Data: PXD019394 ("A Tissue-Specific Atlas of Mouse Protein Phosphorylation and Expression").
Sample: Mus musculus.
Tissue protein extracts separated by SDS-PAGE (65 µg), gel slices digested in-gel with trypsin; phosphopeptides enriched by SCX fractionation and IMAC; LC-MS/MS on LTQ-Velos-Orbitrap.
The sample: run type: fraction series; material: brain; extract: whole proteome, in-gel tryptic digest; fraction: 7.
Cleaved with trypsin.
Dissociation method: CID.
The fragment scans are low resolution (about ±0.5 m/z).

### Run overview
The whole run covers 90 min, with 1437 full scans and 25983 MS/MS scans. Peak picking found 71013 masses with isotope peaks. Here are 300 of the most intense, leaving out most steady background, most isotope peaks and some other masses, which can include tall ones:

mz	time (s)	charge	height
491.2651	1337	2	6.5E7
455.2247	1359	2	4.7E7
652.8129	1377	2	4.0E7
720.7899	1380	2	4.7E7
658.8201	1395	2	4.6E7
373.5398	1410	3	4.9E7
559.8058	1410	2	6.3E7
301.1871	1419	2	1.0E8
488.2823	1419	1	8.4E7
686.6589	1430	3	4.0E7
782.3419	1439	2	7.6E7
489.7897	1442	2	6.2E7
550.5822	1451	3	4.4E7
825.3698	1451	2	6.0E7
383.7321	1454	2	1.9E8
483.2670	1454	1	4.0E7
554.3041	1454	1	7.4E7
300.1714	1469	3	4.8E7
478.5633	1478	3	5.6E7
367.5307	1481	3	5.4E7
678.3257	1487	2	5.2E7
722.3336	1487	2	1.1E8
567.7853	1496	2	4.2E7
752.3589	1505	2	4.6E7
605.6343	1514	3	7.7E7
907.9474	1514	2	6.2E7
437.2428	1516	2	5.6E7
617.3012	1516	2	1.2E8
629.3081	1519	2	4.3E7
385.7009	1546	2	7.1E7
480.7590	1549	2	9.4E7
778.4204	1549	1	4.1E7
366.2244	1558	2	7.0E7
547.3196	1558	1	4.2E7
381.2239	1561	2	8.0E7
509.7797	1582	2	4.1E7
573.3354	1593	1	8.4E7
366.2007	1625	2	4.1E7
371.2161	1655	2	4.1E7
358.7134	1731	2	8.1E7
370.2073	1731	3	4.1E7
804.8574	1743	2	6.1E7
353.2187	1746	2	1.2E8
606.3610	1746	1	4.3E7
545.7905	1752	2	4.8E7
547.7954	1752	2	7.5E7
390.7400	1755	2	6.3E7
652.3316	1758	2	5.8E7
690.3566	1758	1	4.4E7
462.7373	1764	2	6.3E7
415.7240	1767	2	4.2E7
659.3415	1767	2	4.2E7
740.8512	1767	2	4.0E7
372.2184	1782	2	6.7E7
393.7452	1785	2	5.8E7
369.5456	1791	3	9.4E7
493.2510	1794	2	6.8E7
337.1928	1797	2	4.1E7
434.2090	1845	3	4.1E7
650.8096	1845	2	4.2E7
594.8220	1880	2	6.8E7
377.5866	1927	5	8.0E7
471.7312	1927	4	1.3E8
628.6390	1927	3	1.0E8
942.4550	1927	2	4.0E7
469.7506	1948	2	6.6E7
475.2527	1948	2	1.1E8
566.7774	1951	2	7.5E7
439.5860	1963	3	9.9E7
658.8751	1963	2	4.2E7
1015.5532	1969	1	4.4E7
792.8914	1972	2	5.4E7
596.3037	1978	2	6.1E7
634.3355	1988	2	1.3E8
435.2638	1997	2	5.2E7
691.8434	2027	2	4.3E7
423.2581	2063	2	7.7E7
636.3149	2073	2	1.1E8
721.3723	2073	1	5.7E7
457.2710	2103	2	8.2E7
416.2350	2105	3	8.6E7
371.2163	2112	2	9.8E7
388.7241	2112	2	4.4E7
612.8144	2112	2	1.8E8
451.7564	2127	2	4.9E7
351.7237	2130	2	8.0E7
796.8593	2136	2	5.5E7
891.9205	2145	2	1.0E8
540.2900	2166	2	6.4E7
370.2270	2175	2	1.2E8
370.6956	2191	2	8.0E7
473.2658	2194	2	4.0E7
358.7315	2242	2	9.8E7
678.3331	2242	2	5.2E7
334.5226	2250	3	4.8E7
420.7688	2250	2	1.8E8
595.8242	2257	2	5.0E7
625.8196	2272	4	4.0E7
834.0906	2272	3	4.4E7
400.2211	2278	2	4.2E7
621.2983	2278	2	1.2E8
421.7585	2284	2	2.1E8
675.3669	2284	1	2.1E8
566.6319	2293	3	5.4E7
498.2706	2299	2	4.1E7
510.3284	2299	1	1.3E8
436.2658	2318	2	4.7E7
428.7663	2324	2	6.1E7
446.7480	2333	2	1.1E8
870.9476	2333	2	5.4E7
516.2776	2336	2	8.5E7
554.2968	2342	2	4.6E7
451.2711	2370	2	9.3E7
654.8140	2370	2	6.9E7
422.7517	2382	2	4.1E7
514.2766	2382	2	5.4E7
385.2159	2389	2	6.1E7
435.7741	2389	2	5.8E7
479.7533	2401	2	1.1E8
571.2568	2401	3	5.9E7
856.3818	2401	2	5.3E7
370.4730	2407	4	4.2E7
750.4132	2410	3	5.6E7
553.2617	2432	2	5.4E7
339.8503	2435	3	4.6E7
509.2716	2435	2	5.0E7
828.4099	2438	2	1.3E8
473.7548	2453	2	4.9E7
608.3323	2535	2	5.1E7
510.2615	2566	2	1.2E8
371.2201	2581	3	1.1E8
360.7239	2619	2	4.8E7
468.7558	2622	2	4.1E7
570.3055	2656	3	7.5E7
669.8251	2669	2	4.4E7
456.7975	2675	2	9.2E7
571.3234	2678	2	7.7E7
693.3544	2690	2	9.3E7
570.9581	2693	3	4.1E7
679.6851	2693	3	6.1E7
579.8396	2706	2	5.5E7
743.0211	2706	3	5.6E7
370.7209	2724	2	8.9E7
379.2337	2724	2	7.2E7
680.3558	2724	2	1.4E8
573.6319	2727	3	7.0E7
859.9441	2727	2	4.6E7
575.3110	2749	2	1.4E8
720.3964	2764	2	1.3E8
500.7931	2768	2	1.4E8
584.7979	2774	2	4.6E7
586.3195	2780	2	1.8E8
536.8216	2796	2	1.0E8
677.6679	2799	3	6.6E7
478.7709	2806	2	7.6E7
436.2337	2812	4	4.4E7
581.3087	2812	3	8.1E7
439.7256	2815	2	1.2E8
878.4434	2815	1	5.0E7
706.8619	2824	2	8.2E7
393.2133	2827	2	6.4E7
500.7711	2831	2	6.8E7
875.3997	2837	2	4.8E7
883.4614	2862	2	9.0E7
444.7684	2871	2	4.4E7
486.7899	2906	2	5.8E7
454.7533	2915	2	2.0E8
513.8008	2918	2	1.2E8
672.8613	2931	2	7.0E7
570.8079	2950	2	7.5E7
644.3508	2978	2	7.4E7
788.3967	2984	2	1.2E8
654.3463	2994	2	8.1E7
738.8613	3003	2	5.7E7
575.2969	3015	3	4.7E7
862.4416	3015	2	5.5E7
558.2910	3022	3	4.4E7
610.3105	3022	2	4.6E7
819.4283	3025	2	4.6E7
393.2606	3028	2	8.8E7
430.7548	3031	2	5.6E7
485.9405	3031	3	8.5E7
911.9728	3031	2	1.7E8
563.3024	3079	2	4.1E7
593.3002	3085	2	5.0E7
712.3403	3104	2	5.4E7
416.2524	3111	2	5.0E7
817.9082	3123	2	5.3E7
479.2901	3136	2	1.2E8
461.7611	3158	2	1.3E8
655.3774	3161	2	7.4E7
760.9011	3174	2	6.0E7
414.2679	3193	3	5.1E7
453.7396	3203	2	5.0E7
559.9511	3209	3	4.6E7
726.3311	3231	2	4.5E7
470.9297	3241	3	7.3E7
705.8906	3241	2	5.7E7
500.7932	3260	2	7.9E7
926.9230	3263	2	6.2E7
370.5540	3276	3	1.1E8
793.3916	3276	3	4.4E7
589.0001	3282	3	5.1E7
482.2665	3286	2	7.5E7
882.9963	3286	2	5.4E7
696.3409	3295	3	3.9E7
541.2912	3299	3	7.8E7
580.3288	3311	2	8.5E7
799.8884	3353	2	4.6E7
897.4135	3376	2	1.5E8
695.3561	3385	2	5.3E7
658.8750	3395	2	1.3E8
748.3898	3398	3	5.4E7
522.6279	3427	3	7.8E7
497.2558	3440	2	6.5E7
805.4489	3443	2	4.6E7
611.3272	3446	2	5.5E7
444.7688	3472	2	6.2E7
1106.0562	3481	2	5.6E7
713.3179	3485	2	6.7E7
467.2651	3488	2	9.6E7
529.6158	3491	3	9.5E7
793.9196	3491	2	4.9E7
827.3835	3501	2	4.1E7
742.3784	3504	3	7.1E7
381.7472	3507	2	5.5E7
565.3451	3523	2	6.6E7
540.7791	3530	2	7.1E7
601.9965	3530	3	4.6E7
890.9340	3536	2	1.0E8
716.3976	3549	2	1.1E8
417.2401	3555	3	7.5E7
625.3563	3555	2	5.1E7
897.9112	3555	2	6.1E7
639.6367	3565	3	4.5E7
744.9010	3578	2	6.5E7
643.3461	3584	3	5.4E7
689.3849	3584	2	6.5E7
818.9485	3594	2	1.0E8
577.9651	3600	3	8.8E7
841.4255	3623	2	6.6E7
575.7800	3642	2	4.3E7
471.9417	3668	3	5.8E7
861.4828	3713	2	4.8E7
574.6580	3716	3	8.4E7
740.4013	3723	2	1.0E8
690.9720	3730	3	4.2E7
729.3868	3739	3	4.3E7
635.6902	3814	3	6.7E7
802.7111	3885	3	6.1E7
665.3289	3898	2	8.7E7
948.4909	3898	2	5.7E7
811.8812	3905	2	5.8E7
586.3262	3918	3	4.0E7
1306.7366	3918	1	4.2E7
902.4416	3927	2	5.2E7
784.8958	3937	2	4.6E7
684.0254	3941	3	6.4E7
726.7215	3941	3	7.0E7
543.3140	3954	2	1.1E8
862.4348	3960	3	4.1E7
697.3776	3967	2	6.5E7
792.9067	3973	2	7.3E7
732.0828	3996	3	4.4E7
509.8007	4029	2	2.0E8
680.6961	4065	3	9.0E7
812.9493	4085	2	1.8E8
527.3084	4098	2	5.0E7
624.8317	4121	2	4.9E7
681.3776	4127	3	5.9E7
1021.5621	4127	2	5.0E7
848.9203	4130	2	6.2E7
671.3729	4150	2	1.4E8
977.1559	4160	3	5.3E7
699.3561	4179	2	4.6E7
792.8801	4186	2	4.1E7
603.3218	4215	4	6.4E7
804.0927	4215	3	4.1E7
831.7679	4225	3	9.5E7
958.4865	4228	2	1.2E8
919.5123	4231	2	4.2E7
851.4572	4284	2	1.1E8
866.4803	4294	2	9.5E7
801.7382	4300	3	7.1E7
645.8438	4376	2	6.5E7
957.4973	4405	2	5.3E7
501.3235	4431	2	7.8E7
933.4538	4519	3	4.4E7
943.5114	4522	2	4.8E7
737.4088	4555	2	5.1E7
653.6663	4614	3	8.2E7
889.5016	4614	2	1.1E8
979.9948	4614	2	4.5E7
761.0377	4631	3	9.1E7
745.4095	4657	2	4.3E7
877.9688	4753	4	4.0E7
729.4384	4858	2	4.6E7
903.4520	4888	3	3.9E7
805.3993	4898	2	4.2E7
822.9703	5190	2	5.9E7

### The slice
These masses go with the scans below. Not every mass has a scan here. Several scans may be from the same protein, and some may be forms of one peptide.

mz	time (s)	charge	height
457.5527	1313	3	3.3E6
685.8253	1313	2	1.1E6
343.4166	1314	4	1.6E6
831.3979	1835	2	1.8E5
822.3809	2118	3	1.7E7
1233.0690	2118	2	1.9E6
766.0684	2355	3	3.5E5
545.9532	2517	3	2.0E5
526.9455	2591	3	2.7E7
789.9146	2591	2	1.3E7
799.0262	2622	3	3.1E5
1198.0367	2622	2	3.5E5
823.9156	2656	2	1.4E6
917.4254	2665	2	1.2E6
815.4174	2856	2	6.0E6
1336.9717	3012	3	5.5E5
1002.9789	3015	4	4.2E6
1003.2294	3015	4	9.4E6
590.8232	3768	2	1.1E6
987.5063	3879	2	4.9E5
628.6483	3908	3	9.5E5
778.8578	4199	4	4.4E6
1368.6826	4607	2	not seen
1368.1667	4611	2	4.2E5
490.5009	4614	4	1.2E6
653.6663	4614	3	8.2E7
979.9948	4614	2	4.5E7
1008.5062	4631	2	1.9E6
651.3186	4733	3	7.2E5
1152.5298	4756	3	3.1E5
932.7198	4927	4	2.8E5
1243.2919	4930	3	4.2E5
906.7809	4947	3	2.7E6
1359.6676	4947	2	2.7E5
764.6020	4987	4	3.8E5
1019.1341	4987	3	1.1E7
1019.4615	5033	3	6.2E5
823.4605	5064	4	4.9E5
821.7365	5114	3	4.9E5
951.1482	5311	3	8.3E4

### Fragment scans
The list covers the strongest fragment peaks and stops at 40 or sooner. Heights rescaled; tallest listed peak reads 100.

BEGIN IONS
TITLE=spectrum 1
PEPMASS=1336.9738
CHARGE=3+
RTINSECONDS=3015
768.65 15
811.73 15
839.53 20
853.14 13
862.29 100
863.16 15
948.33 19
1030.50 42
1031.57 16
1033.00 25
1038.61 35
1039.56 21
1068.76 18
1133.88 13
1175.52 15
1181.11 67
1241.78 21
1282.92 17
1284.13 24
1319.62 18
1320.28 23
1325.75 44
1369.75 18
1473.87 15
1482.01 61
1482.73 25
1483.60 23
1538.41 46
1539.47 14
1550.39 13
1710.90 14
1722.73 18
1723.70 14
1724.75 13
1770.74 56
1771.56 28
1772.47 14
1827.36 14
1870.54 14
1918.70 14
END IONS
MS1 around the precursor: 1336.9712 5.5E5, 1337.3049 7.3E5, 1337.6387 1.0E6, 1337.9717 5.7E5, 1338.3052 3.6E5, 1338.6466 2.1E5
Best hit: QAAAQPHTEIPEGITAEEAGIGDTPNQEDQAAGHVTQAR, 0.90
Source protein: a variant or close relative of Microtubule-associated protein tau (Mapt, P10637)
Fragment ions: 862.29 (y(16)++), 1482.01 (y(29)++), 1770.74 (y(34)++), 1538.41 (y(30)++), 1030.50 (b(10)-NH3), 1038.61 (y(10)), 1033.00 (y(20)++), 1039.56 (y(10) M+1), 839.53 (y(8)), 948.33 (y(18)++), 1068.76 (y(21)++), 1722.73 (y(16)), 1282.92 (y(12)), 1031.57 (b(10)-NH3 M+1), 811.73 (y(15)++), 768.65 (y(7)), 1723.70 (y(16) M+1), 1550.39 (b(30)++)

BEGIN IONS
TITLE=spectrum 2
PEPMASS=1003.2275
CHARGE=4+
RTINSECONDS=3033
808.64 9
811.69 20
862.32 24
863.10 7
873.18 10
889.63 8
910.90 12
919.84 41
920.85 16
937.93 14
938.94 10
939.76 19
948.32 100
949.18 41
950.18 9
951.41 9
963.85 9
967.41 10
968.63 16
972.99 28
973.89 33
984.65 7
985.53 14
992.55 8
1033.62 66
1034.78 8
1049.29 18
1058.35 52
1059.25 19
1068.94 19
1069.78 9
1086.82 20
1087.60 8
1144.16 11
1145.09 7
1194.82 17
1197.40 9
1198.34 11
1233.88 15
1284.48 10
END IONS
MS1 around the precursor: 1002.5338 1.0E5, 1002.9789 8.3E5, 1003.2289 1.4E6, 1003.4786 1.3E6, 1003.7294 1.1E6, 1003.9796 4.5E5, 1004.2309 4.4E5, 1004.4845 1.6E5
Best hit: QAAAQPHTEIPEGITAEEAGIGDTPN(+0.98)QEDQAAGHVTQAR, 0.35 or QAAAQPHTEIPEGITAEEAGIGDTPNQ(+0.98)EDQAAGHVTQAR, 0.15 or QAAAQPHTEIPEGITAEEAGIGDTPNQEDQ(+0.98)AAGHVTQAR, 0.15 or QAAAQPHTEIPEGITAEEAGIGDTPNQEDQAAGHVTQ(+0.98)AR, 0.10 or something unlisted, 0.25
Source protein: a variant or close relative of Microtubule-associated protein tau (Mapt, P10637), if the peptide is right
Fragment ions (first sequence): 948.32 (y(18)++), 1033.62 (y(20)++), 1058.35 (b(21)++), 919.84 (y(17)++), 972.99 (b(19)++), 1086.82 (b(22)++), 1068.94 (y(21)++), 1194.82 (b(24)++), 1233.88 (y(24)++), 1144.16 (b(23)++), 1198.34 (y(23)++), 1284.48 (y(25)++), 873.18 (b(17)++), 808.64 (b(16)++), 992.55 (b(20)-H2O++)

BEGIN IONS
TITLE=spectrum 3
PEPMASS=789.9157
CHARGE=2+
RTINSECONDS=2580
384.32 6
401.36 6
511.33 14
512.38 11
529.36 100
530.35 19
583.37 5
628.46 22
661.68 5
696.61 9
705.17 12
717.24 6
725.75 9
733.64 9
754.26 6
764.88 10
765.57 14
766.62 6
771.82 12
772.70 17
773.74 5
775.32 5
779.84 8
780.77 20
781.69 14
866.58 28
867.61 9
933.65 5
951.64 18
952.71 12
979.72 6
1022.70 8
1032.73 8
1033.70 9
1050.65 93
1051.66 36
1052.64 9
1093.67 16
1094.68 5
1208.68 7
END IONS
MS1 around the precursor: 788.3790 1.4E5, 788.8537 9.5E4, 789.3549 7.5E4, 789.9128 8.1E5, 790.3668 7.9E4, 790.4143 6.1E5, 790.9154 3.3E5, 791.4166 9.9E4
Best hit: IGSLDNITHVPGGGNK, 0.99
Source protein: Microtubule-associated protein tau (Mapt, P10637)
Fragment ions: 529.36 (y(6)), 1050.65 (b(10)), 1051.66 (b(10) M+1), 866.58 (y(9)), 628.46 (y(7)), 530.35 (y(6) M+1), 951.64 (b(9)), 1093.67 (y(11)), 511.33 (y(6)-H2O), 765.57 (y(8)), 705.17 (y(14)++), 952.71 (b(9) M+1), 867.61 (y(9) M+1), 733.64 (y(15)++), 1033.70 (b(10)-NH3), 1032.73 (b(10)-H2O), 1022.70 (a(10)), 1208.68 (y(12)), 979.72 (y(10)), 766.62 (y(8) M+1), 933.65 (b(9)-H2O), 661.68 (y(13)++), 583.37 (b(6)-NH3), 1094.68 (y(11) M+1)

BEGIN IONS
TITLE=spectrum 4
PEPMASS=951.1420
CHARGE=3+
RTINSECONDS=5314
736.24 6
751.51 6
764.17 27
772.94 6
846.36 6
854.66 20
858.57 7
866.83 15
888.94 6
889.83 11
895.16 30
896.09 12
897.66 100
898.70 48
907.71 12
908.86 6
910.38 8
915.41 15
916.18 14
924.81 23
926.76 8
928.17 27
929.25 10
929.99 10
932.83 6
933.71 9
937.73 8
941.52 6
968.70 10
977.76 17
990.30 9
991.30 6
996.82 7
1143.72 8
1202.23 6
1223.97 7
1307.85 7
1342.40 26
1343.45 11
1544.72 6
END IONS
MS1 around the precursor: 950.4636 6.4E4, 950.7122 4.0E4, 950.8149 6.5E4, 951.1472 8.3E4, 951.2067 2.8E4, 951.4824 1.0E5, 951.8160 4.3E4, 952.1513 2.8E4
Best hit: IVSSASTDLQDYTYYFVPAPWLSVK selected as M+1, 0.50 or IVSSASTDLQ(+0.98)DYTYYFVPAPWLSVK, 0.05 or something unlisted, 0.45
Source protein: AP-2 complex subunit alpha-1 (Ap2a1, P17426), if the peptide is right
Fragment ions (first sequence): 897.66 (y(8)), 898.70 (y(8) M+1), 928.17 (b(16)++), 924.81 (y(15)++), 854.66 (b(15)++), 977.76 (b(17)++), 968.70 (b(17)-H2O++), 1143.72 (y(10)), 996.82 (y(9)), 858.57 (y(14)-H2O++), 772.94 (b(14)++), 1544.72 (b(14))

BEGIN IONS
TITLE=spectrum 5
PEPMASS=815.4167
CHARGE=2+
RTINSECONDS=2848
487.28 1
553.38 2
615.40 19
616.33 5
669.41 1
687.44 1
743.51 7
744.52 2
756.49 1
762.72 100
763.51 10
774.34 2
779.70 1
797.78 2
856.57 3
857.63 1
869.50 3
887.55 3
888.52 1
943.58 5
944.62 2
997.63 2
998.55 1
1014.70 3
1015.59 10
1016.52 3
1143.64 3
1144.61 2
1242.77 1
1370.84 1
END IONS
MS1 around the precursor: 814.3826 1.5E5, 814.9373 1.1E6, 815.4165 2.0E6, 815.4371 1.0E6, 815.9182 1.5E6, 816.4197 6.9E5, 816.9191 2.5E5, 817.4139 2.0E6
Best hit: MQQVEASLQPETLR, 0.99
Source protein: Serine protease inhibitor A3K (Serpina3k, P07759) (or a close relative)
Fragment ions: 615.40 (y(5)), 1015.59 (b(9)), 743.51 (y(6)), 616.33 (b(5)), 943.58 (y(8)), 1014.70 (y(9)), 887.55 (b(8)), 1016.52 (b(9) M+1), 856.57 (y(7)), 869.50 (b(8)-H2O), 1143.64 (y(10)), 774.34 (b(7)), 744.52 (y(6) M+1), 944.62 (y(8) M+1), 1144.61 (y(10) M+1), 687.44 (b(6)), 857.63 (y(7) M+1), 888.52 (b(8) M+1), 487.28 (b(4)), 669.41 (b(6)-H2O)

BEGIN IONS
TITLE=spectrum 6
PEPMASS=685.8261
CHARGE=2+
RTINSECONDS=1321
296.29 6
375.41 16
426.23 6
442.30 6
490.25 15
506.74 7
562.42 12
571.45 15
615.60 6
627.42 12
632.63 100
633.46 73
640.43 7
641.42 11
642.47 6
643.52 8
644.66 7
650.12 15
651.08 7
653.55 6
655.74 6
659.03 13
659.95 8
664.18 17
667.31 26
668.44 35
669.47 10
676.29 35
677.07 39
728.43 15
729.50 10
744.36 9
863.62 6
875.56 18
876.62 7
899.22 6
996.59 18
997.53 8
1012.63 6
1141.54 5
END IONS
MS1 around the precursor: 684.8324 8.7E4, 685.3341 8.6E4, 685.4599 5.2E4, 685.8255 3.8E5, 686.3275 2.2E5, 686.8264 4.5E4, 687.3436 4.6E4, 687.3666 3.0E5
Best hit: TQEHFTHN(+0.98)TVR, 0.99
Source protein: Protein phosphatase 3 catalytic subunit alpha (Ppp3ca, P63328)
Fragment ions: 677.07 (p-H2O++), 996.59 (b(8)), 875.56 (y(7)), 375.41 (y(3)), 571.45 (y(9)++), 728.43 (y(6)), 490.25 (y(4)), 562.42 (y(9)-H2O++), 627.42 (y(5)), 744.36 (b(6)), 643.52 (b(5)), 997.53 (b(8) M+1), 876.62 (y(7) M+1), 1012.63 (y(8)), 863.62 (b(7)-H2O), 1141.54 (y(9))

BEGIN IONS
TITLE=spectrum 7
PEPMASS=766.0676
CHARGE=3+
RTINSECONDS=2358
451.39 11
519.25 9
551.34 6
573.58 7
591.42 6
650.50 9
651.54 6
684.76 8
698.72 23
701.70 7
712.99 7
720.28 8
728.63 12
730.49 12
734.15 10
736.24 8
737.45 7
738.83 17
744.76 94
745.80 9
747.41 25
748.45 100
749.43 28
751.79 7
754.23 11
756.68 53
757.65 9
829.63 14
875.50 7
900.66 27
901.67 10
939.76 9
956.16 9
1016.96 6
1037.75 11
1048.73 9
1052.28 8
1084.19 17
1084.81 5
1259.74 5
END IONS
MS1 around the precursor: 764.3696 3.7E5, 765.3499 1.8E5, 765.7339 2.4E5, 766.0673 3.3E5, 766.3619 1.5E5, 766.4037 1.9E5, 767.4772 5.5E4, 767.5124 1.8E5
Best hit: KAAM(+15.99)EALQSQALHATSQQPLR selected as M+1, 0.75 or KAAM(+15.99)EALQ(+0.98)SQALHATSQQPLR, 0.05 or KAAM(+15.99)EALQSQ(+0.98)ALHATSQQPLR, 0.05
Source protein: Septin-8 (Septin8, Q8CHH9)
Fragment ions (first sequence): 900.66 (y(8)), 698.72 (b(13)++), 1084.19 (y(20)++), 829.63 (y(7)), 728.63 (y(6)), 1037.75 (y(9)), 734.15 (b(14)++), 901.67 (y(8) M+1), 956.16 (b(18)++), 1048.73 (y(19)++), 939.76 (y(17)++), 1052.28 (b(20)-H2O++), 573.58 (b(11)++)

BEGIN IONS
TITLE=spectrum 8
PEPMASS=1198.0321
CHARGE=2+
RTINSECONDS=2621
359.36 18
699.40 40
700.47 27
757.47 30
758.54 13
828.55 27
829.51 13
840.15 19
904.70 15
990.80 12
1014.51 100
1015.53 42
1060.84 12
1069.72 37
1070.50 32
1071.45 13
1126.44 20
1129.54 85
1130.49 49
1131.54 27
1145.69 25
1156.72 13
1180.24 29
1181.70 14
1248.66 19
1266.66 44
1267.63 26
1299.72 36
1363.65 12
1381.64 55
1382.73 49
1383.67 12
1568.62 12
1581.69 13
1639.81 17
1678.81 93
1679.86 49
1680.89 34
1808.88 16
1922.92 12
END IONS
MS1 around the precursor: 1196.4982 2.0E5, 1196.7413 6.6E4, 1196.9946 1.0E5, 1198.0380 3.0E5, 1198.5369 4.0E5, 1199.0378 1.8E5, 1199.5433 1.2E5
Best hit: SGIGTGDEPGPQGLN(+0.98)GEAGPEDPSR, 0.98
Source protein: Protein phosphatase 1G (Ppm1g, Q61074)
Fragment ions: 1014.51 (y(10)), 1678.81 (y(17)), 1129.54 (y(11)), 1381.64 (b(15)), 1130.49 (y(11) M+1), 1679.86 (y(17) M+1), 1382.73 (b(15) M+1), 1266.66 (b(14)), 1015.53 (y(10) M+1), 699.40 (b(8)-H2O), 1069.72 (y(22)++), 1299.72 (y(13)), 757.47 (y(7)), 828.55 (y(8)), 1267.63 (b(14) M+1), 1145.69 (y(24)-H2O++), 1126.44 (y(23)++), 840.15 (y(17)++), 1248.66 (b(14)-H2O), 359.36 (y(3)), 904.70 (y(18)++), 1581.69 (y(16)), 829.51 (y(8) M+1), 758.54 (y(7) M+1), 1060.84 (y(22)-H2O++), 1363.65 (b(15)-H2O), 1922.92 (y(19)), 990.80 (y(20)++)

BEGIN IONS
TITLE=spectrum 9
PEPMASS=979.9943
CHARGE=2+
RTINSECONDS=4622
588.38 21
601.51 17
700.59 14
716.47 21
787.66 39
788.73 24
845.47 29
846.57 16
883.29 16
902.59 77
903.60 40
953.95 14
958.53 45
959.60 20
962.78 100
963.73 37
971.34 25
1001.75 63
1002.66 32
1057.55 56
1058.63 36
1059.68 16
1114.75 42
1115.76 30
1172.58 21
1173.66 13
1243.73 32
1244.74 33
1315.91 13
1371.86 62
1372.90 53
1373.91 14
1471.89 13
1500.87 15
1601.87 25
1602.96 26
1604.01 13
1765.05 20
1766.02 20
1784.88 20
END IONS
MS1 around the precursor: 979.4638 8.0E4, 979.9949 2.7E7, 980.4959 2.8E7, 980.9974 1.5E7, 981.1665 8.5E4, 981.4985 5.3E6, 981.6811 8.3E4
Best hit: GHYTEGAELVDSVLDVVR, 0.99
Source protein: Tubulin beta-2A chain (Tubb2a, Q7TMM9) (or a close relative)
Fragment ions: 902.59 (y(8)), 1001.75 (y(9)), 1371.86 (y(13)), 1057.55 (b(10)), 1372.90 (y(13) M+1), 958.53 (b(9)), 1114.75 (y(10)), 903.60 (y(8) M+1), 787.66 (y(7)), 1058.63 (b(10) M+1), 1243.73 (y(11)), 1002.66 (y(9) M+1), 1115.76 (y(10) M+1), 845.47 (b(8)), 1602.96 (y(15) M+1), 971.34 (p-H2O++), 1601.87 (y(15)), 788.73 (y(7) M+1), 588.38 (b(5)), 1172.58 (b(11)), 716.47 (b(7)), 1766.02 (y(16) M+1), 959.60 (b(9) M+1), 1784.88 (b(17)), 1765.05 (y(16)), 601.51 (y(5)), 883.29 (y(16)++), 846.57 (b(8) M+1), 1500.87 (y(14)), 700.59 (y(6)), 1173.66 (b(11) M+1), 1471.89 (b(14))

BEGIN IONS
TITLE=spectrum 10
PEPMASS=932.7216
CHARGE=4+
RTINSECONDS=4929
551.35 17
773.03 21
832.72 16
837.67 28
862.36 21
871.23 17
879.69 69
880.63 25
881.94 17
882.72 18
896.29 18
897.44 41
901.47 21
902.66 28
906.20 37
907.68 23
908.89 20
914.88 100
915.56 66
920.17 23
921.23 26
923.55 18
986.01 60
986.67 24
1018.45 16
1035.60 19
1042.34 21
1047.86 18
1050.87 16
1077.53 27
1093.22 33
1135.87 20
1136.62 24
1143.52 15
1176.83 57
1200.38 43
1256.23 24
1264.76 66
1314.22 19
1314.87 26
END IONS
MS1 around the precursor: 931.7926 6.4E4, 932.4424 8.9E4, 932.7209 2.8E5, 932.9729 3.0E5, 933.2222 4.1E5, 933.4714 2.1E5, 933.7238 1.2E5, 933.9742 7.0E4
Best hit: LQSQMSGQQLVEQSNVVLSTLWESHVTQSQVEK, 0.90
Source protein: Bifunctional coenzyme A synthase (Coasy, Q9DBL7)
Fragment ions: 879.69 (b(16)++), 1264.76 (y(22)++), 1200.38 (y(21)++), 920.17 (b(17)-H2O++), 901.47 (y(8)-NH3), 1314.22 (y(23)++), 1035.60 (y(18)++), 1047.86 (y(28)+++)

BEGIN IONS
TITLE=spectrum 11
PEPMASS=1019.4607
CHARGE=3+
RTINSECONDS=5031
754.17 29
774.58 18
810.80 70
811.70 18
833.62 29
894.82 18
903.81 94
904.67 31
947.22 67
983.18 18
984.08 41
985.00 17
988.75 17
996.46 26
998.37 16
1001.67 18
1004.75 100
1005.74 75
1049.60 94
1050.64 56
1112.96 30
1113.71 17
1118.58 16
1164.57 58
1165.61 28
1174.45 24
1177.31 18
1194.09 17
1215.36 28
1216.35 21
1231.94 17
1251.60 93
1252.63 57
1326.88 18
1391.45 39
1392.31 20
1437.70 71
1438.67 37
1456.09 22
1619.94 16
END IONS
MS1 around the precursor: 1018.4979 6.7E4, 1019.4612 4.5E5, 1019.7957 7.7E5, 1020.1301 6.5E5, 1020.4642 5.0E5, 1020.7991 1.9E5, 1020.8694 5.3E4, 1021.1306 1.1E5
Best hit: FKEPPAYGPMC(+57.02)DILWSDPLEDFGN(+0.98)EK, 0.70 or something unlisted, 0.30
Source protein: Protein phosphatase 3 catalytic subunit alpha (Ppp3ca, P63328), if the peptide is right
Fragment ions: 1004.75 (b(17)++), 903.81 (b(15)++), 1049.60 (y(9)), 1251.60 (y(11)), 1437.70 (y(12)), 810.80 (b(14)++), 947.22 (b(16)++), 1164.57 (y(10)), 1252.63 (y(11) M+1), 1050.64 (y(9) M+1), 1391.45 (y(24)++ or b(24)++), 1438.67 (y(12) M+1), 1112.96 (y(19)++), 754.17 (b(13)++), 833.62 (b(7)), 1165.61 (y(10) M+1), 1174.45 (b(20)++), 1456.09 (b(25)++), 1326.88 (y(23)++), 1194.09 (y(20)++), 1231.94 (b(21)++), 1619.94 (b(14)), 1118.58 (b(10))

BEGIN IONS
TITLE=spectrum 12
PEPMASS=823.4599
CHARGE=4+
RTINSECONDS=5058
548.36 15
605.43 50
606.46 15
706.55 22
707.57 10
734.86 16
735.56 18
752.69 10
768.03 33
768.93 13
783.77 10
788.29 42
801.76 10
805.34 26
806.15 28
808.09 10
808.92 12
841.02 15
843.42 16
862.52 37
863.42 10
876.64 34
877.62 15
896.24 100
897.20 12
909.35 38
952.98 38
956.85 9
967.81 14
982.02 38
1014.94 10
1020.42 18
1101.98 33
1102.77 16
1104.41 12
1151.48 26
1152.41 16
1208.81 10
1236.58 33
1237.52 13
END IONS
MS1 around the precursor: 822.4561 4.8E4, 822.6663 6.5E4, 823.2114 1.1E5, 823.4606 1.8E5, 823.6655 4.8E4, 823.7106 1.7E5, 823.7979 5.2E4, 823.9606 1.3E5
Best hit: ILGNLLQPPN(+0.98)ERPELPSGLYVLGLTGISGSGK, 0.55 or ILGNLLQPPNERPELPSGLYVLGLTGISGSGK selected as M+1, 0.25 or ILGN(+0.98)LLQPPNERPELPSGLYVLGLTGISGSGK, 0.05 or something unlisted, 0.15
Source protein: Bifunctional coenzyme A synthase (Coasy, Q9DBL7)
Fragment ions (first sequence): 605.43 (y(7)), 876.64 (y(10)), 1101.98 (b(20)++), 1236.58 (b(23)++), 706.55 (y(8)), 735.56 (b(7)-NH3), 877.62 (y(10) M+1), 548.36 (y(6)), 707.57 (y(8) M+1), 752.69 (b(7))

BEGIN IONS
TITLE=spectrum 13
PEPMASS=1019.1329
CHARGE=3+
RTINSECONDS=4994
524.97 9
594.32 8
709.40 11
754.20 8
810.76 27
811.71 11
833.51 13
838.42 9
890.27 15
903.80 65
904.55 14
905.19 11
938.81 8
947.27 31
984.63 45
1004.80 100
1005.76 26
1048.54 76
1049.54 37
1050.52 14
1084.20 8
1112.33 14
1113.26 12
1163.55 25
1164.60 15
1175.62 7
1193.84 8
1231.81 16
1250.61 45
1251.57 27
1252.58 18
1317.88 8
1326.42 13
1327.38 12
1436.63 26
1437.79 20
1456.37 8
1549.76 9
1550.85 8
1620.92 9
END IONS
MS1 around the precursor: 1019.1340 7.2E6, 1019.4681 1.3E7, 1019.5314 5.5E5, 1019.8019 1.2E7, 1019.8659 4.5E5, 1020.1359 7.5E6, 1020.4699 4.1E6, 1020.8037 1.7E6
Best hit: FKEPPAYGPMC(+57.02)DILWSDPLEDFGNEK, 0.90
Source protein: Protein phosphatase 3 catalytic subunit alpha (Ppp3ca, P63328)
Fragment ions: 1004.80 (b(17)++), 1048.54 (y(9)), 903.80 (b(15)++), 1250.61 (y(11)), 1049.54 (y(9) M+1), 947.27 (b(16)++), 810.76 (b(14)++), 1251.57 (y(11) M+1), 1436.63 (y(12)), 1163.55 (y(10)), 1437.79 (y(12) M+1), 1231.81 (b(21)++), 1164.60 (y(10) M+1), 1112.33 (y(19)++), 833.51 (b(7)), 1326.42 (y(23)++), 709.40 (y(6)), 838.42 (y(7)), 524.97 (y(9)++), 1549.76 (y(13)), 1550.85 (y(13) M+1), 594.32 (y(5)), 1317.88 (y(23)-NH3++), 754.20 (b(13)++), 1193.84 (y(20)++)

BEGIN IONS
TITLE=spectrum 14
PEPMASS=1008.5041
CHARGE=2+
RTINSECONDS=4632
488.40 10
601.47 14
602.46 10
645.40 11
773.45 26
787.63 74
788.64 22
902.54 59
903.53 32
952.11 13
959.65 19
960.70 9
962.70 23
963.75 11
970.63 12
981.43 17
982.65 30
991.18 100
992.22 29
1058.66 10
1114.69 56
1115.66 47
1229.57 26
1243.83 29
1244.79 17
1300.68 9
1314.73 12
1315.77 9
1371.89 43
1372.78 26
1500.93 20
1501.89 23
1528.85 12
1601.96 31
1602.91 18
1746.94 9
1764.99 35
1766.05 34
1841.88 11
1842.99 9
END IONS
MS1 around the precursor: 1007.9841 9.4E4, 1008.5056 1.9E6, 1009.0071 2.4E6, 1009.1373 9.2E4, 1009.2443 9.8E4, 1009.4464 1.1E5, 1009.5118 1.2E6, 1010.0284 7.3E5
Against scan 9, the neutral mass is about 57.02 Da heavier. Recurring here: that scan's y(5), y(7), y(10), y(11), y(13), y(14), y(15) and y(16). Shifted by that mass: scan 9's b(5) to 645.40, b(7) to 773.45, b(11) to 1229.57, b(14) to 1528.85, b(17) to 1841.88.
Best hit: GH(+57.02)YTEGAELVDSVLDVVR, 0.70 or something unlisted, 0.30
Source protein: Tubulin beta-2A chain (Tubb2a, Q7TMM9) (or a close relative), if the peptide is right
Fragment ions: 787.63 (y(7)), 902.54 (y(8) or b(8)), 1114.69 (y(10)), 1115.66 (y(10) M+1), 1371.89 (y(13)), 1764.99 (y(16)), 1766.05 (y(16) M+1), 1601.96 (y(15)), 1243.83 (y(11)), 773.45 (b(7)), 1229.57 (b(11)), 1372.78 (y(13) M+1), 1501.89 (y(14) M+1), 788.64 (y(7) M+1), 1500.93 (y(14)), 1602.91 (y(15) M+1), 1244.79 (y(11) M+1), 601.47 (y(5)), 1314.73 (y(12)), 1528.85 (b(14)), 645.40 (b(5)), 1841.88 (b(17)), 488.40 (y(4)), 1746.94 (y(16)-H2O), 1842.99 (b(17) M+1), 1315.77 (y(12) M+1)

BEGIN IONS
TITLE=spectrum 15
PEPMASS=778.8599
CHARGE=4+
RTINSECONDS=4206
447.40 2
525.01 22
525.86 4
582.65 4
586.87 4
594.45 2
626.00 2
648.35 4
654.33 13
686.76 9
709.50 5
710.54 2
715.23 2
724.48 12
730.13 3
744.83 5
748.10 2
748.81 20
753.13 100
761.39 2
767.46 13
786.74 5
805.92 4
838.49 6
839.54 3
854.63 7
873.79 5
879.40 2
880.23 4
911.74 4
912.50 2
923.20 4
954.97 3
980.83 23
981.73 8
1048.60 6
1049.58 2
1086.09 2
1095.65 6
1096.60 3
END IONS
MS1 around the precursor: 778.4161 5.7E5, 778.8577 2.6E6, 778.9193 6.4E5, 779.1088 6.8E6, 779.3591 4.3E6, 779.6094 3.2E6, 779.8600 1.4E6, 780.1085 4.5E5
Best hit: FKEPPAYGPMC(+57.02)DILWSD(+57.02)PLEDFGNEK, 0.15 or FKEPPAYGPMC(+57.02)D(+57.02)ILWSDPLEDFGNEK, 0.10 or FKE(+57.02)PPAYGPMC(+57.02)DILWSDPLEDFGNEK, 0.10 or something unlisted, 0.65
Source protein: Protein phosphatase 3 catalytic subunit alpha (Ppp3ca, P63328), if the peptide is right
Fragment ions (first sequence): 525.01 (y(9)++), 654.33 (y(11)++), 1048.60 (y(9)), 838.49 (y(7)), 709.50 (y(6)), 839.54 (y(7) M+1), 1049.58 (y(9) M+1), 447.40 (y(4)), 710.54 (y(6) M+1), 594.45 (y(5))

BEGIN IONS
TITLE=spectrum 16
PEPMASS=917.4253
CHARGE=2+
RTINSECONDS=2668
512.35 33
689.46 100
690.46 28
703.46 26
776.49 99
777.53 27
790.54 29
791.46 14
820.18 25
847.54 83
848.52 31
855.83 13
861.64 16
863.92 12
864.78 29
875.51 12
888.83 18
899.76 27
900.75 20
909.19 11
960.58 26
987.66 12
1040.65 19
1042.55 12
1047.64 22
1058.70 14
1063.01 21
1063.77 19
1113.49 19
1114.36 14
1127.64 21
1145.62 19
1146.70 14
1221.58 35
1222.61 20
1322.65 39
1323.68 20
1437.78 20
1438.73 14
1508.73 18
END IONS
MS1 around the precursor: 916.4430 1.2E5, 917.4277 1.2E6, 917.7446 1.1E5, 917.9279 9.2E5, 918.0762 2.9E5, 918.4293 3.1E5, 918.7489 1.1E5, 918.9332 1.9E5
Best hit: PEVADTC(+71.04)SLASPASVC(+57.02)R, 0.90
Source protein: Leukotriene A-4 hydrolase (Lta4h, P24527)
Fragment ions: 689.46 (y(6)), 776.49 (y(7)), 847.54 (y(8)), 1322.65 (y(12)), 1221.58 (y(11)), 512.35 (b(5)), 848.52 (y(8) M+1), 690.46 (y(6) M+1), 777.53 (y(7) M+1), 960.58 (y(9)), 1047.64 (y(10)), 1127.64 (b(11)-H2O), 1323.68 (y(12) M+1), 1222.61 (y(11) M+1), 1437.78 (y(13)), 1040.65 (b(10)-H2O), 1145.62 (b(11)), 1508.73 (y(14)), 1146.70 (b(11) M+1), 1058.70 (b(10)), 1438.73 (y(13) M+1), 987.66 (b(9))

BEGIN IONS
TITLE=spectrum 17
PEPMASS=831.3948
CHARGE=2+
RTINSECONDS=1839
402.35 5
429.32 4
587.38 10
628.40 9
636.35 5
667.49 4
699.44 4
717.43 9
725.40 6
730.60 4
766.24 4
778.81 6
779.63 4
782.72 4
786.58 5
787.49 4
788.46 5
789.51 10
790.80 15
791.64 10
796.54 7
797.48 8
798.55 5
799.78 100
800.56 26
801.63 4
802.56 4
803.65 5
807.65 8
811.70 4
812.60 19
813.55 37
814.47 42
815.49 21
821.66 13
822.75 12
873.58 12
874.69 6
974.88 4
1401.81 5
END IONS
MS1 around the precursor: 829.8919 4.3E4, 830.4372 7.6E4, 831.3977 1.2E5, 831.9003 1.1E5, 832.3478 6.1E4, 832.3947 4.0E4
Best hit: RDAM(+15.99)PSDANLNSINK, 0.90
Source protein: Protein phosphatase 3 catalytic subunit alpha (Ppp3ca, P63328)
Fragment ions: 873.58 (y(8)), 789.51 (b(7)), 587.38 (b(5)), 874.69 (y(8) M+1), 1401.81 (b(13))

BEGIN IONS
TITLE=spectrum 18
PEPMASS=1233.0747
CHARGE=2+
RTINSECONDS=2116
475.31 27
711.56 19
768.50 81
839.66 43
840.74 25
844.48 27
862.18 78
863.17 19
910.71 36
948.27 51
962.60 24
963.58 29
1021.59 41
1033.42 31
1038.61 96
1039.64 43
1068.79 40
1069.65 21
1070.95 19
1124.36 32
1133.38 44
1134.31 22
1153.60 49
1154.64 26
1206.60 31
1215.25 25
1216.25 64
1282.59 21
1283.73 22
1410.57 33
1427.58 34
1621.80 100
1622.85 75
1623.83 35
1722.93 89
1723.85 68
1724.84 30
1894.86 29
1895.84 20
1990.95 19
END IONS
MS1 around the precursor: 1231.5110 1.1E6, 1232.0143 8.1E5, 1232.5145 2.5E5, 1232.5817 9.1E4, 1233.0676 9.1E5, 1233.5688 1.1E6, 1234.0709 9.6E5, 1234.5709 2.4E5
Against scan 1, this peptide measures about 1543.76 Da lighter. Recurring here: scan 1's y(8), y(10), y(12), y(16), y(16)++, y(18)++, y(20)++ and y(21)++.
Best hit: AEEAGIGDTPNQEDQAAGHVTQAR, 0.90
Source protein: a variant or close relative of Microtubule-associated protein tau (Mapt, P10637)
Fragment ions: 1621.80 (y(15)), 1038.61 (y(10)), 1722.93 (y(16)), 768.50 (y(7)), 862.18 (y(16)++), 1622.85 (y(15) M+1), 1723.85 (y(16) M+1), 948.27 (y(18)++), 1153.60 (y(11)), 1133.38 (y(22)++), 839.66 (y(8)), 1039.64 (y(10) M+1), 1068.79 (y(21)++), 910.71 (y(9)), 1427.58 (b(14)), 1410.57 (y(13)), 1033.42 (y(20)++), 1894.86 (y(18)), 475.31 (y(4)), 844.48 (b(9)), 1154.64 (y(11) M+1), 840.74 (y(8) M+1), 1282.59 (y(12)), 1895.84 (y(18) M+1), 1990.95 (b(20)), 711.56 (y(6))

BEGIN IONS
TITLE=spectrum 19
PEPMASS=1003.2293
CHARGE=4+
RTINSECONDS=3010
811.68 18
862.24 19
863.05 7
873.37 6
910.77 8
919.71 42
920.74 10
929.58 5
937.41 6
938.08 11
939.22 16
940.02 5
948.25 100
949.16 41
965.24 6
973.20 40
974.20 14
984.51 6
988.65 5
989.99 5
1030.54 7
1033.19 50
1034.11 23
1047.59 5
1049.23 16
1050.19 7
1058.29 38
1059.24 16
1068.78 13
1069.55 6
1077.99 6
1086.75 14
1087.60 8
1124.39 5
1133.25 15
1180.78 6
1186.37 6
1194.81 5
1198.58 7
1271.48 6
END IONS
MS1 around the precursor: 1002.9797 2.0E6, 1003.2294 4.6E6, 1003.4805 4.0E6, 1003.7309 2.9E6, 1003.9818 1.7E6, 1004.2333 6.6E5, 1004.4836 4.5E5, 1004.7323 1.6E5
Best hit: QAAAQPHTEIPEGITAEEAGIGDTPNQEDQAAGHVTQAR selected as M+1, 0.60 or QAAAQPHTEIPEGITAEEAGIGDTPN(+0.98)QEDQAAGHVTQAR, 0.10 or something unlisted, 0.30
Source protein: a variant or close relative of Microtubule-associated protein tau (Mapt, P10637), if the peptide is right
Fragment ions (first sequence): 948.25 (y(18)++), 1033.19 (y(20)++), 919.71 (y(17)++), 973.20 (b(19)++), 1058.29 (b(21)++), 862.24 (y(16)++), 811.68 (y(15)++), 1049.23 (b(21)-H2O++), 1133.25 (y(22)++), 1086.75 (b(22)++), 1068.78 (y(21)++), 1030.54 (b(10)-NH3), 1047.59 (b(10)), 1194.81 (b(24)++)

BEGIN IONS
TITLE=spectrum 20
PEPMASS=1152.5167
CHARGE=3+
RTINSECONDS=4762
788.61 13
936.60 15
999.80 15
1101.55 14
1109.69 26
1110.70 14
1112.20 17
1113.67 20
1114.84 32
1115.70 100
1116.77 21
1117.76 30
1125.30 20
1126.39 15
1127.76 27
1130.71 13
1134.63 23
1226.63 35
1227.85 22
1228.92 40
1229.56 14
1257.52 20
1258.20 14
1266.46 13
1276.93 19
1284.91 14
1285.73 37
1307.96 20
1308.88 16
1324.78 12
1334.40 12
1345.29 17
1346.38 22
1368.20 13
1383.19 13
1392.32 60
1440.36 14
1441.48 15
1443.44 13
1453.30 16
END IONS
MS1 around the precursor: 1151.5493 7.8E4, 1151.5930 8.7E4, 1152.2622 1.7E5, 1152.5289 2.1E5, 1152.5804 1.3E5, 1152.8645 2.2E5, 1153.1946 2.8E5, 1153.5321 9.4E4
Best hit: VTEMLVNVLNIC(+57.02)SDD(+57.02)ELGSEEDGFDGATAAAR, 0.10 or VTEMLVNVLNIC(+57.02)SD(+57.02)DELGSEEDGFDGATAAAR, 0.10 or VTEMLVNVLNIC(+57.02)SDDE(+57.02)LGSEEDGFDGATAAAR, 0.05 or VTEMLVNVLNIC(+57.02)SDDELGSEED(+57.02)GFDGATAAAR, 0.05 or something unlisted, 0.70
Source protein: Protein phosphatase 3 catalytic subunit alpha (Ppp3ca, P63328), if the peptide is right
Fragment ions (first sequence): 1115.70 (y(21)++), 1392.32 (y(26)++), 1228.92 (y(23)++), 1285.73 (y(24)++), 1226.63 (b(11)), 1113.67 (b(10)), 936.60 (y(10) or b(16)-H2O++)

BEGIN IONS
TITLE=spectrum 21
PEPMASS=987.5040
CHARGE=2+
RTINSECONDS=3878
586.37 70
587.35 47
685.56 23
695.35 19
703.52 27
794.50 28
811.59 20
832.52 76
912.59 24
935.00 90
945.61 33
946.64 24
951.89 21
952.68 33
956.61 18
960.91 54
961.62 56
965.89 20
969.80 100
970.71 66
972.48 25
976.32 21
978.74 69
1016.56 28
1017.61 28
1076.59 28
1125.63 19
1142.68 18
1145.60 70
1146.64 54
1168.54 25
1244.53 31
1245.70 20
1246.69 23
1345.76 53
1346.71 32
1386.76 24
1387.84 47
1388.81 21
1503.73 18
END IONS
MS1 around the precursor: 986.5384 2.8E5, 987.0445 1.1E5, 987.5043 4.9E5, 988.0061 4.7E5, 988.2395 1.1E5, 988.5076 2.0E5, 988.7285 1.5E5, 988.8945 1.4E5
Best hit: QTLQSATVEAIEAD(+57.02)EAIK, 0.20 or QTLQSATVEAIEADE(+57.02)AIK, 0.15 or something unlisted, 0.65
Source protein: Protein phosphatase 3 catalytic subunit alpha (Ppp3ca, P63328), if the peptide is right
Fragment ions (first sequence): 832.52 (y(7)), 1145.60 (y(10)), 978.74 (p-H2O++), 1146.64 (y(10) M+1), 1345.76 (y(12)), 945.61 (y(8)), 1346.71 (y(12) M+1), 1244.53 (y(11)), 1016.56 (y(9)), 703.52 (y(6)), 946.64 (y(8) M+1), 1245.70 (y(11) M+1), 811.59 (b(8)-H2O), 1125.63 (b(11)-NH3), 1142.68 (b(11)), 1503.73 (y(14))

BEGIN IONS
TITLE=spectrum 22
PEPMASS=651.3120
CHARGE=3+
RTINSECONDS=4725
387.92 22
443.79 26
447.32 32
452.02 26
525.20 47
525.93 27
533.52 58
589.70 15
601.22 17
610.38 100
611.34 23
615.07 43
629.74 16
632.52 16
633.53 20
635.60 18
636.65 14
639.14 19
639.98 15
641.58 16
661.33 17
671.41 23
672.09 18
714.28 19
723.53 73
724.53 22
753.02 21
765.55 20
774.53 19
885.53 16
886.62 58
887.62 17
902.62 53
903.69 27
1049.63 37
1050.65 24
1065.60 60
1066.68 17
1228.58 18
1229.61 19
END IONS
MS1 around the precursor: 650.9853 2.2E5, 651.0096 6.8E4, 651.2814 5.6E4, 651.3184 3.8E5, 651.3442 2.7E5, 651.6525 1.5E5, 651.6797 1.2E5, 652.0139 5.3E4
Best hit: FGIGDGNLQ(+0.98)YYLYNWK, 0.55 or FGIGDGNLQYYLYNWK selected as M+1, 0.40
Source protein: Glycylpeptide N-tetradecanoyltransferase 1 (Nmt1, O70310)
Fragment ions (first sequence): 610.38 (y(4)), 723.53 (y(5)), 886.62 (y(6)), 525.20 (b(10)-H2O++ or y(7)++), 1049.63 (y(7)), 447.32 (y(3)), 1050.65 (y(7) M+1), 611.34 (y(4) M+1), 724.53 (y(5) M+1), 387.92 (b(8)++), 774.53 (b(8)), 1229.61 (b(11)), 672.09 (b(12)++), 887.62 (y(6) M+1), 661.33 (b(7)), 885.53 (b(9)-H2O)

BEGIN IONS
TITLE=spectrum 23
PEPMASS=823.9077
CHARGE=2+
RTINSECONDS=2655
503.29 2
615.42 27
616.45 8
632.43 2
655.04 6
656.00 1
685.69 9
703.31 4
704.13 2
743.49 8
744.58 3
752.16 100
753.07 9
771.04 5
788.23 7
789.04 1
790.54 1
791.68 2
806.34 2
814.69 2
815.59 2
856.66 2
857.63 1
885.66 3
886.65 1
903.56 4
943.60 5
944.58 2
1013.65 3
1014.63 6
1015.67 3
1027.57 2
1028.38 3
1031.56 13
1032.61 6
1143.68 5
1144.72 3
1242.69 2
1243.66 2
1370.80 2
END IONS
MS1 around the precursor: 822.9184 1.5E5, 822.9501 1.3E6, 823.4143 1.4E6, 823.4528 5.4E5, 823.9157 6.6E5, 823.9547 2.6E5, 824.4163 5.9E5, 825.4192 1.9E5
Best hit: M(+15.99)QQVEASLQPETLR selected as M+1, 0.90
Source protein: Serine protease inhibitor A3K (Serpina3k, P07759) (or a close relative)
Fragment ions: 615.42 (y(5)), 1031.56 (b(9)), 685.69 (y(12)++), 616.45 (y(5) M+1), 743.49 (y(6)), 1014.63 (y(9)), 1032.61 (b(9) M+1), 943.60 (y(8)), 1143.68 (y(10)), 703.31 (b(6)), 903.56 (b(8)), 1144.72 (y(10) M+1), 1013.65 (b(9)-H2O), 1015.67 (y(9) M+1), 744.58 (y(6) M+1), 944.58 (y(8) M+1), 814.69 (p-H2O++), 503.29 (b(4)), 704.13 (b(6) M+1)

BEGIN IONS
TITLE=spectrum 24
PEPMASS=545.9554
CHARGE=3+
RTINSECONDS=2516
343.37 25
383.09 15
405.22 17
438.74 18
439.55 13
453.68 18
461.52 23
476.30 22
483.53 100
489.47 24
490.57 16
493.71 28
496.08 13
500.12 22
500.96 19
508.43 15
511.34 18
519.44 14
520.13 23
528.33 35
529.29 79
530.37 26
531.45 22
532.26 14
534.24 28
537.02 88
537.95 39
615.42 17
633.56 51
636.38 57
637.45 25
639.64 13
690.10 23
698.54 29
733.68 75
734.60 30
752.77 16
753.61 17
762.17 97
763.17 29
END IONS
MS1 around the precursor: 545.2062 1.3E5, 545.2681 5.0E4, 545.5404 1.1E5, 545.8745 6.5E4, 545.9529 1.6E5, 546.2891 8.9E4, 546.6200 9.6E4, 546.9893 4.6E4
Best hit: IGSLD(+57.02)NITHVPGGGNK, 0.30 or IGSLDNITH(+57.02)VPGGGNK, 0.10 or something unlisted, 0.60
Source protein: Microtubule-associated protein tau (Mapt, P10637), if the peptide is right
Fragment ions (first sequence): 762.17 (y(15)++), 529.29 (y(6)), 733.68 (y(14)++), 633.56 (y(12)++), 530.37 (y(6) M+1), 690.10 (y(13)++)

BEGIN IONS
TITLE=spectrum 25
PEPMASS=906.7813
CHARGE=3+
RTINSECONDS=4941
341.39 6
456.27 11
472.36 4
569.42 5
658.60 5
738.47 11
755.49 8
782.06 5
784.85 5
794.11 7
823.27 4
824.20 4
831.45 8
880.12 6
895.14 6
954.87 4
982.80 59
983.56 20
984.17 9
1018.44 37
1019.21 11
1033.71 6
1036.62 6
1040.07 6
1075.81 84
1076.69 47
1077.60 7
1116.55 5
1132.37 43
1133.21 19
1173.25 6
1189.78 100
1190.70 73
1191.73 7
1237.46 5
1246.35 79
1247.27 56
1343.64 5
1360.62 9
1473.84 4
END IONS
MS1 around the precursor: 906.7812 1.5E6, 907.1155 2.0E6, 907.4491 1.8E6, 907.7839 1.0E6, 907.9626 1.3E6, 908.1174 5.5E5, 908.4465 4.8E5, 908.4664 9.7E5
Best hit: NLLDIDAPVTVC(+57.02)GDIHGQFFDLMK, 0.90
Source protein: Protein phosphatase 3 catalytic subunit alpha (Ppp3ca, P63328)
Fragment ions: 1189.78 (y(21)++), 1075.81 (y(19)++), 1246.35 (y(22)++), 982.80 (y(17)++), 1132.37 (y(20)++), 1018.44 (y(18)++), 456.27 (b(4)), 738.47 (b(7)-NH3), 831.45 (y(22)+++), 755.49 (b(7)), 341.39 (b(3)), 1033.71 (b(19)++), 569.42 (b(5)), 784.85 (y(13)++)

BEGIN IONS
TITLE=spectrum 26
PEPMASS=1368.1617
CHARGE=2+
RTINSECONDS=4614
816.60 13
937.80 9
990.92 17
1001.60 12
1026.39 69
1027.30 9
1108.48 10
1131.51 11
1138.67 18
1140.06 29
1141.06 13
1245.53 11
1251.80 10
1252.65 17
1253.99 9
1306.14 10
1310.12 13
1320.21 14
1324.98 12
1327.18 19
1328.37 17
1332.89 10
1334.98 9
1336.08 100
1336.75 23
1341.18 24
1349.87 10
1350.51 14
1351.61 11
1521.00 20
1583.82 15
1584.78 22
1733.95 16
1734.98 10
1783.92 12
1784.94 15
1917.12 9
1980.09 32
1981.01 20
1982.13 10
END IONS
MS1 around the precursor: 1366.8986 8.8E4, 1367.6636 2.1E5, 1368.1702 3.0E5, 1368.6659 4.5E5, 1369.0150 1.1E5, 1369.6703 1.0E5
Best hit: NLLDIDAPVTVC(+57.02)GDIHGQFFDLM(+15.99)K selected as M+1, 0.55 or N(+0.98)LLDIDAPVTVC(+57.02)GDIHGQFFDLM(+15.99)K, 0.35
Source protein: Protein phosphatase 3 catalytic subunit alpha (Ppp3ca, P63328)
Fragment ions (first sequence): 1026.39 (y(18)++), 1980.09 (y(17)), 1140.06 (y(20)++), 1981.01 (y(17) M+1), 1138.67 (y(9)), 1733.95 (b(16)), 1583.82 (y(13)), 1784.94 (y(15) M+1), 816.60 (y(6)), 1001.60 (y(8)), 1783.92 (y(15)), 1734.98 (b(16) M+1), 1251.80 (y(10))

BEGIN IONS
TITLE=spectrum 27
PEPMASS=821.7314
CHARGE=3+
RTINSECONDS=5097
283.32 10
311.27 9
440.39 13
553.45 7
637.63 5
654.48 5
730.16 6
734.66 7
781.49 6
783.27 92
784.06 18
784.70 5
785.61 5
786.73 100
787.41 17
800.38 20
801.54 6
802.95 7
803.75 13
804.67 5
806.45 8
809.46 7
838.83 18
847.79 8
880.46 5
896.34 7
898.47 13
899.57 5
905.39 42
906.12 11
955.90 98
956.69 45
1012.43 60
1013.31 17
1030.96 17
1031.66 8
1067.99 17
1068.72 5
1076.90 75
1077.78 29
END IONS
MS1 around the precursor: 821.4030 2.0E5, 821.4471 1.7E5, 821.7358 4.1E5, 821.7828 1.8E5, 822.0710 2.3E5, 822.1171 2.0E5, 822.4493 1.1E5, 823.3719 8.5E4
Best hit: YFEITDEPPYIHFLN(+0.98)TFTSK, 0.80 or something unlisted, 0.20
Source protein: Coronin-1B (Coro1b, Q9WUM3), if the peptide is right
Fragment ions: 955.90 (y(16)++), 783.27 (y(13)++), 1076.90 (y(18)++), 1012.43 (y(17)++), 905.39 (y(15)++), 440.39 (b(3)), 898.47 (b(7)), 283.32 (a(2)), 311.27 (b(2)), 553.45 (b(4)), 899.57 (b(7) M+1), 880.46 (b(7)-H2O), 654.48 (b(5))

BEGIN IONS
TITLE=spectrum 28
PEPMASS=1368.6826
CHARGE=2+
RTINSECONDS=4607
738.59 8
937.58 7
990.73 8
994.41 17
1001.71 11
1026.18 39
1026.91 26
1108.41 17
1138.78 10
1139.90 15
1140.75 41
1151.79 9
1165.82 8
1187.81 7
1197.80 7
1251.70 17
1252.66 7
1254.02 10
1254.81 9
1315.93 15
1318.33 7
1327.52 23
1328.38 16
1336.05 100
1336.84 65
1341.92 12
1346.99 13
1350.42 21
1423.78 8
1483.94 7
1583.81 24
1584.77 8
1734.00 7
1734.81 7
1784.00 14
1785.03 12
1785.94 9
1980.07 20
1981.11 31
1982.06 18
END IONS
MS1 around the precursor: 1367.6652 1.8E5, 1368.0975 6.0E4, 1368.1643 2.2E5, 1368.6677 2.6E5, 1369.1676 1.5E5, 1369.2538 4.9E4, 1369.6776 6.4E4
Best hit: NLLDIDAPVTVC(+57.02)GDIHGQFFDLM(+15.99)K selected as M+2, 0.90
Source protein: Protein phosphatase 3 catalytic subunit alpha (Ppp3ca, P63328)
Fragment ions: 1026.18 (y(18)++), 1583.81 (y(13)), 1980.07 (y(17)), 1251.70 (y(10)), 1784.00 (y(15)), 1785.03 (y(15) M+1), 1001.71 (y(8)), 1138.78 (y(9)), 1151.79 (b(11)), 1423.78 (y(12)), 990.73 (y(17)++), 738.59 (b(7)-NH3), 1584.77 (y(13) M+1), 1483.94 (b(14)), 1734.81 (b(16) M+1), 1734.00 (b(16)), 1197.80 (y(21)++), 1252.66 (y(10) M+1)

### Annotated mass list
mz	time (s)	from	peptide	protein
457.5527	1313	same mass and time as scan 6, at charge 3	TQEHFTHN(+0.98)TVR	Ppp3ca
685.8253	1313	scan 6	TQEHFTHN(+0.98)TVR	Ppp3ca
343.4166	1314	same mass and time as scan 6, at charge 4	TQEHFTHN(+0.98)TVR	Ppp3ca
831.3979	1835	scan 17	RDAM(+15.99)PSDANLNSINK	Ppp3ca
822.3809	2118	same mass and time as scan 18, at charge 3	AEEAGIGDTPNQEDQAAGHVTQAR	a variant or close relative of Mapt
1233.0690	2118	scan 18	AEEAGIGDTPNQEDQAAGHVTQAR	a variant or close relative of Mapt
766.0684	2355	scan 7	KAAM(+15.99)EALQSQALHATSQQPLR selected as M+1 (uncertain)	Septin8
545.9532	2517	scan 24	IGSLD(+57.02)NITHVPGGGNK (only a guess)	Mapt, if the peptide is right
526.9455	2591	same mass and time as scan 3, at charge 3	IGSLDNITHVPGGGNK	Mapt
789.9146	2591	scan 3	IGSLDNITHVPGGGNK	Mapt
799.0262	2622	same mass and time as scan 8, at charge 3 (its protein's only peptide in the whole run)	SGIGTGDEPGPQGLN(+0.98)GEAGPEDPSR	Ppm1g (rests on one peptide)
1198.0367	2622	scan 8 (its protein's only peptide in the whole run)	SGIGTGDEPGPQGLN(+0.98)GEAGPEDPSR	Ppm1g (rests on one peptide)
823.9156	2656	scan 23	M(+15.99)QQVEASLQPETLR selected as M+1	Serpina3k (or a close relative)
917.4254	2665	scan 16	PEVADTC(+71.04)SLASPASVC(+57.02)R	Lta4h
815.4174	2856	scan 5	MQQVEASLQPETLR	Serpina3k (or a close relative)
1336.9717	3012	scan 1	QAAAQPHTEIPEGITAEEAGIGDTPNQEDQAAGHVTQAR	a variant or close relative of Mapt
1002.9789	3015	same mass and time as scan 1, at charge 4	QAAAQPHTEIPEGITAEEAGIGDTPNQEDQAAGHVTQAR	a variant or close relative of Mapt
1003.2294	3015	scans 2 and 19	QAAAQPHTEIPEGITAEEAGIGDTPNQEDQAAGHVTQAR selected as M+1 (uncertain)	a variant or close relative of Mapt, if the peptide is right
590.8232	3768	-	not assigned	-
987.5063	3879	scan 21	QTLQSATVEAIEAD(+57.02)EAIK (only a guess)	Ppp3ca, if the peptide is right
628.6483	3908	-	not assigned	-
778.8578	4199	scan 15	FKEPPAYGPMC(+57.02)DILWSD(+57.02)PLEDFGNEK (only a guess)	Ppp3ca, if the peptide is right
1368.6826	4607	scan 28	NLLDIDAPVTVC(+57.02)GDIHGQFFDLM(+15.99)K selected as M+2	Ppp3ca
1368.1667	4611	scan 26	NLLDIDAPVTVC(+57.02)GDIHGQFFDLM(+15.99)K selected as M+1 (uncertain)	Ppp3ca
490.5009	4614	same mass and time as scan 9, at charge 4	GHYTEGAELVDSVLDVVR	Tubb2a (or a close relative)
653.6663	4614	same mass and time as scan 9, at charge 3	GHYTEGAELVDSVLDVVR	Tubb2a (or a close relative)
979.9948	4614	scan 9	GHYTEGAELVDSVLDVVR	Tubb2a (or a close relative)
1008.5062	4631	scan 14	GH(+57.02)YTEGAELVDSVLDVVR (uncertain)	Tubb2a (or a close relative), if the peptide is right
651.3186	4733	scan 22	FGIGDGNLQ(+0.98)YYLYNWK (uncertain)	Nmt1
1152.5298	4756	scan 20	VTEMLVNVLNIC(+57.02)SDD(+57.02)ELGSEEDGFDGATAAAR (only a guess)	Ppp3ca, if the peptide is right
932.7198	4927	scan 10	LQSQMSGQQLVEQSNVVLSTLWESHVTQSQVEK	Coasy
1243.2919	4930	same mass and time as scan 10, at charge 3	LQSQMSGQQLVEQSNVVLSTLWESHVTQSQVEK	Coasy
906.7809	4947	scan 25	NLLDIDAPVTVC(+57.02)GDIHGQFFDLMK	Ppp3ca
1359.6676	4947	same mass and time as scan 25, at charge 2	NLLDIDAPVTVC(+57.02)GDIHGQFFDLMK	Ppp3ca
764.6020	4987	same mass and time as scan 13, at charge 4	FKEPPAYGPMC(+57.02)DILWSDPLEDFGNEK	Ppp3ca
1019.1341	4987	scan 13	FKEPPAYGPMC(+57.02)DILWSDPLEDFGNEK	Ppp3ca
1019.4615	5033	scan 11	FKEPPAYGPMC(+57.02)DILWSDPLEDFGN(+0.98)EK (uncertain)	Ppp3ca, if the peptide is right
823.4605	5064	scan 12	ILGNLLQPPN(+0.98)ERPELPSGLYVLGLTGISGSGK (uncertain)	Coasy
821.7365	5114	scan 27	YFEITDEPPYIHFLN(+0.98)TFTSK (uncertain)	Coro1b, if the peptide is right
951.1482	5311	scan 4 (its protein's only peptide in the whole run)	IVSSASTDLQDYTYYFVPAPWLSVK selected as M+1 (only a guess)	Ap2a1, if the peptide is right (rests on one peptide)

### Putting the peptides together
- Scans 1, 3 and 18: 3 peptides of Microtubule-associated protein tau (Mapt, P10637) or of its close relatives. Scans 2, 19 and 24 may belong here too.
- Scans 6, 13, 17, 25, 26 and 28: 4 peptides of Protein phosphatase 3 catalytic subunit alpha (Ppp3ca, P63328). These scans cover residues 77-100, 218-254 and 487-501 of its 521 residues. Scans 11, 15, 20 and 21 may belong here too.
- Scans 10 and 12: 2 peptides of Bifunctional coenzyme A synthase (Coasy, Q9DBL7). These scans cover residues 339-370 and 514-546 of its 563 residues.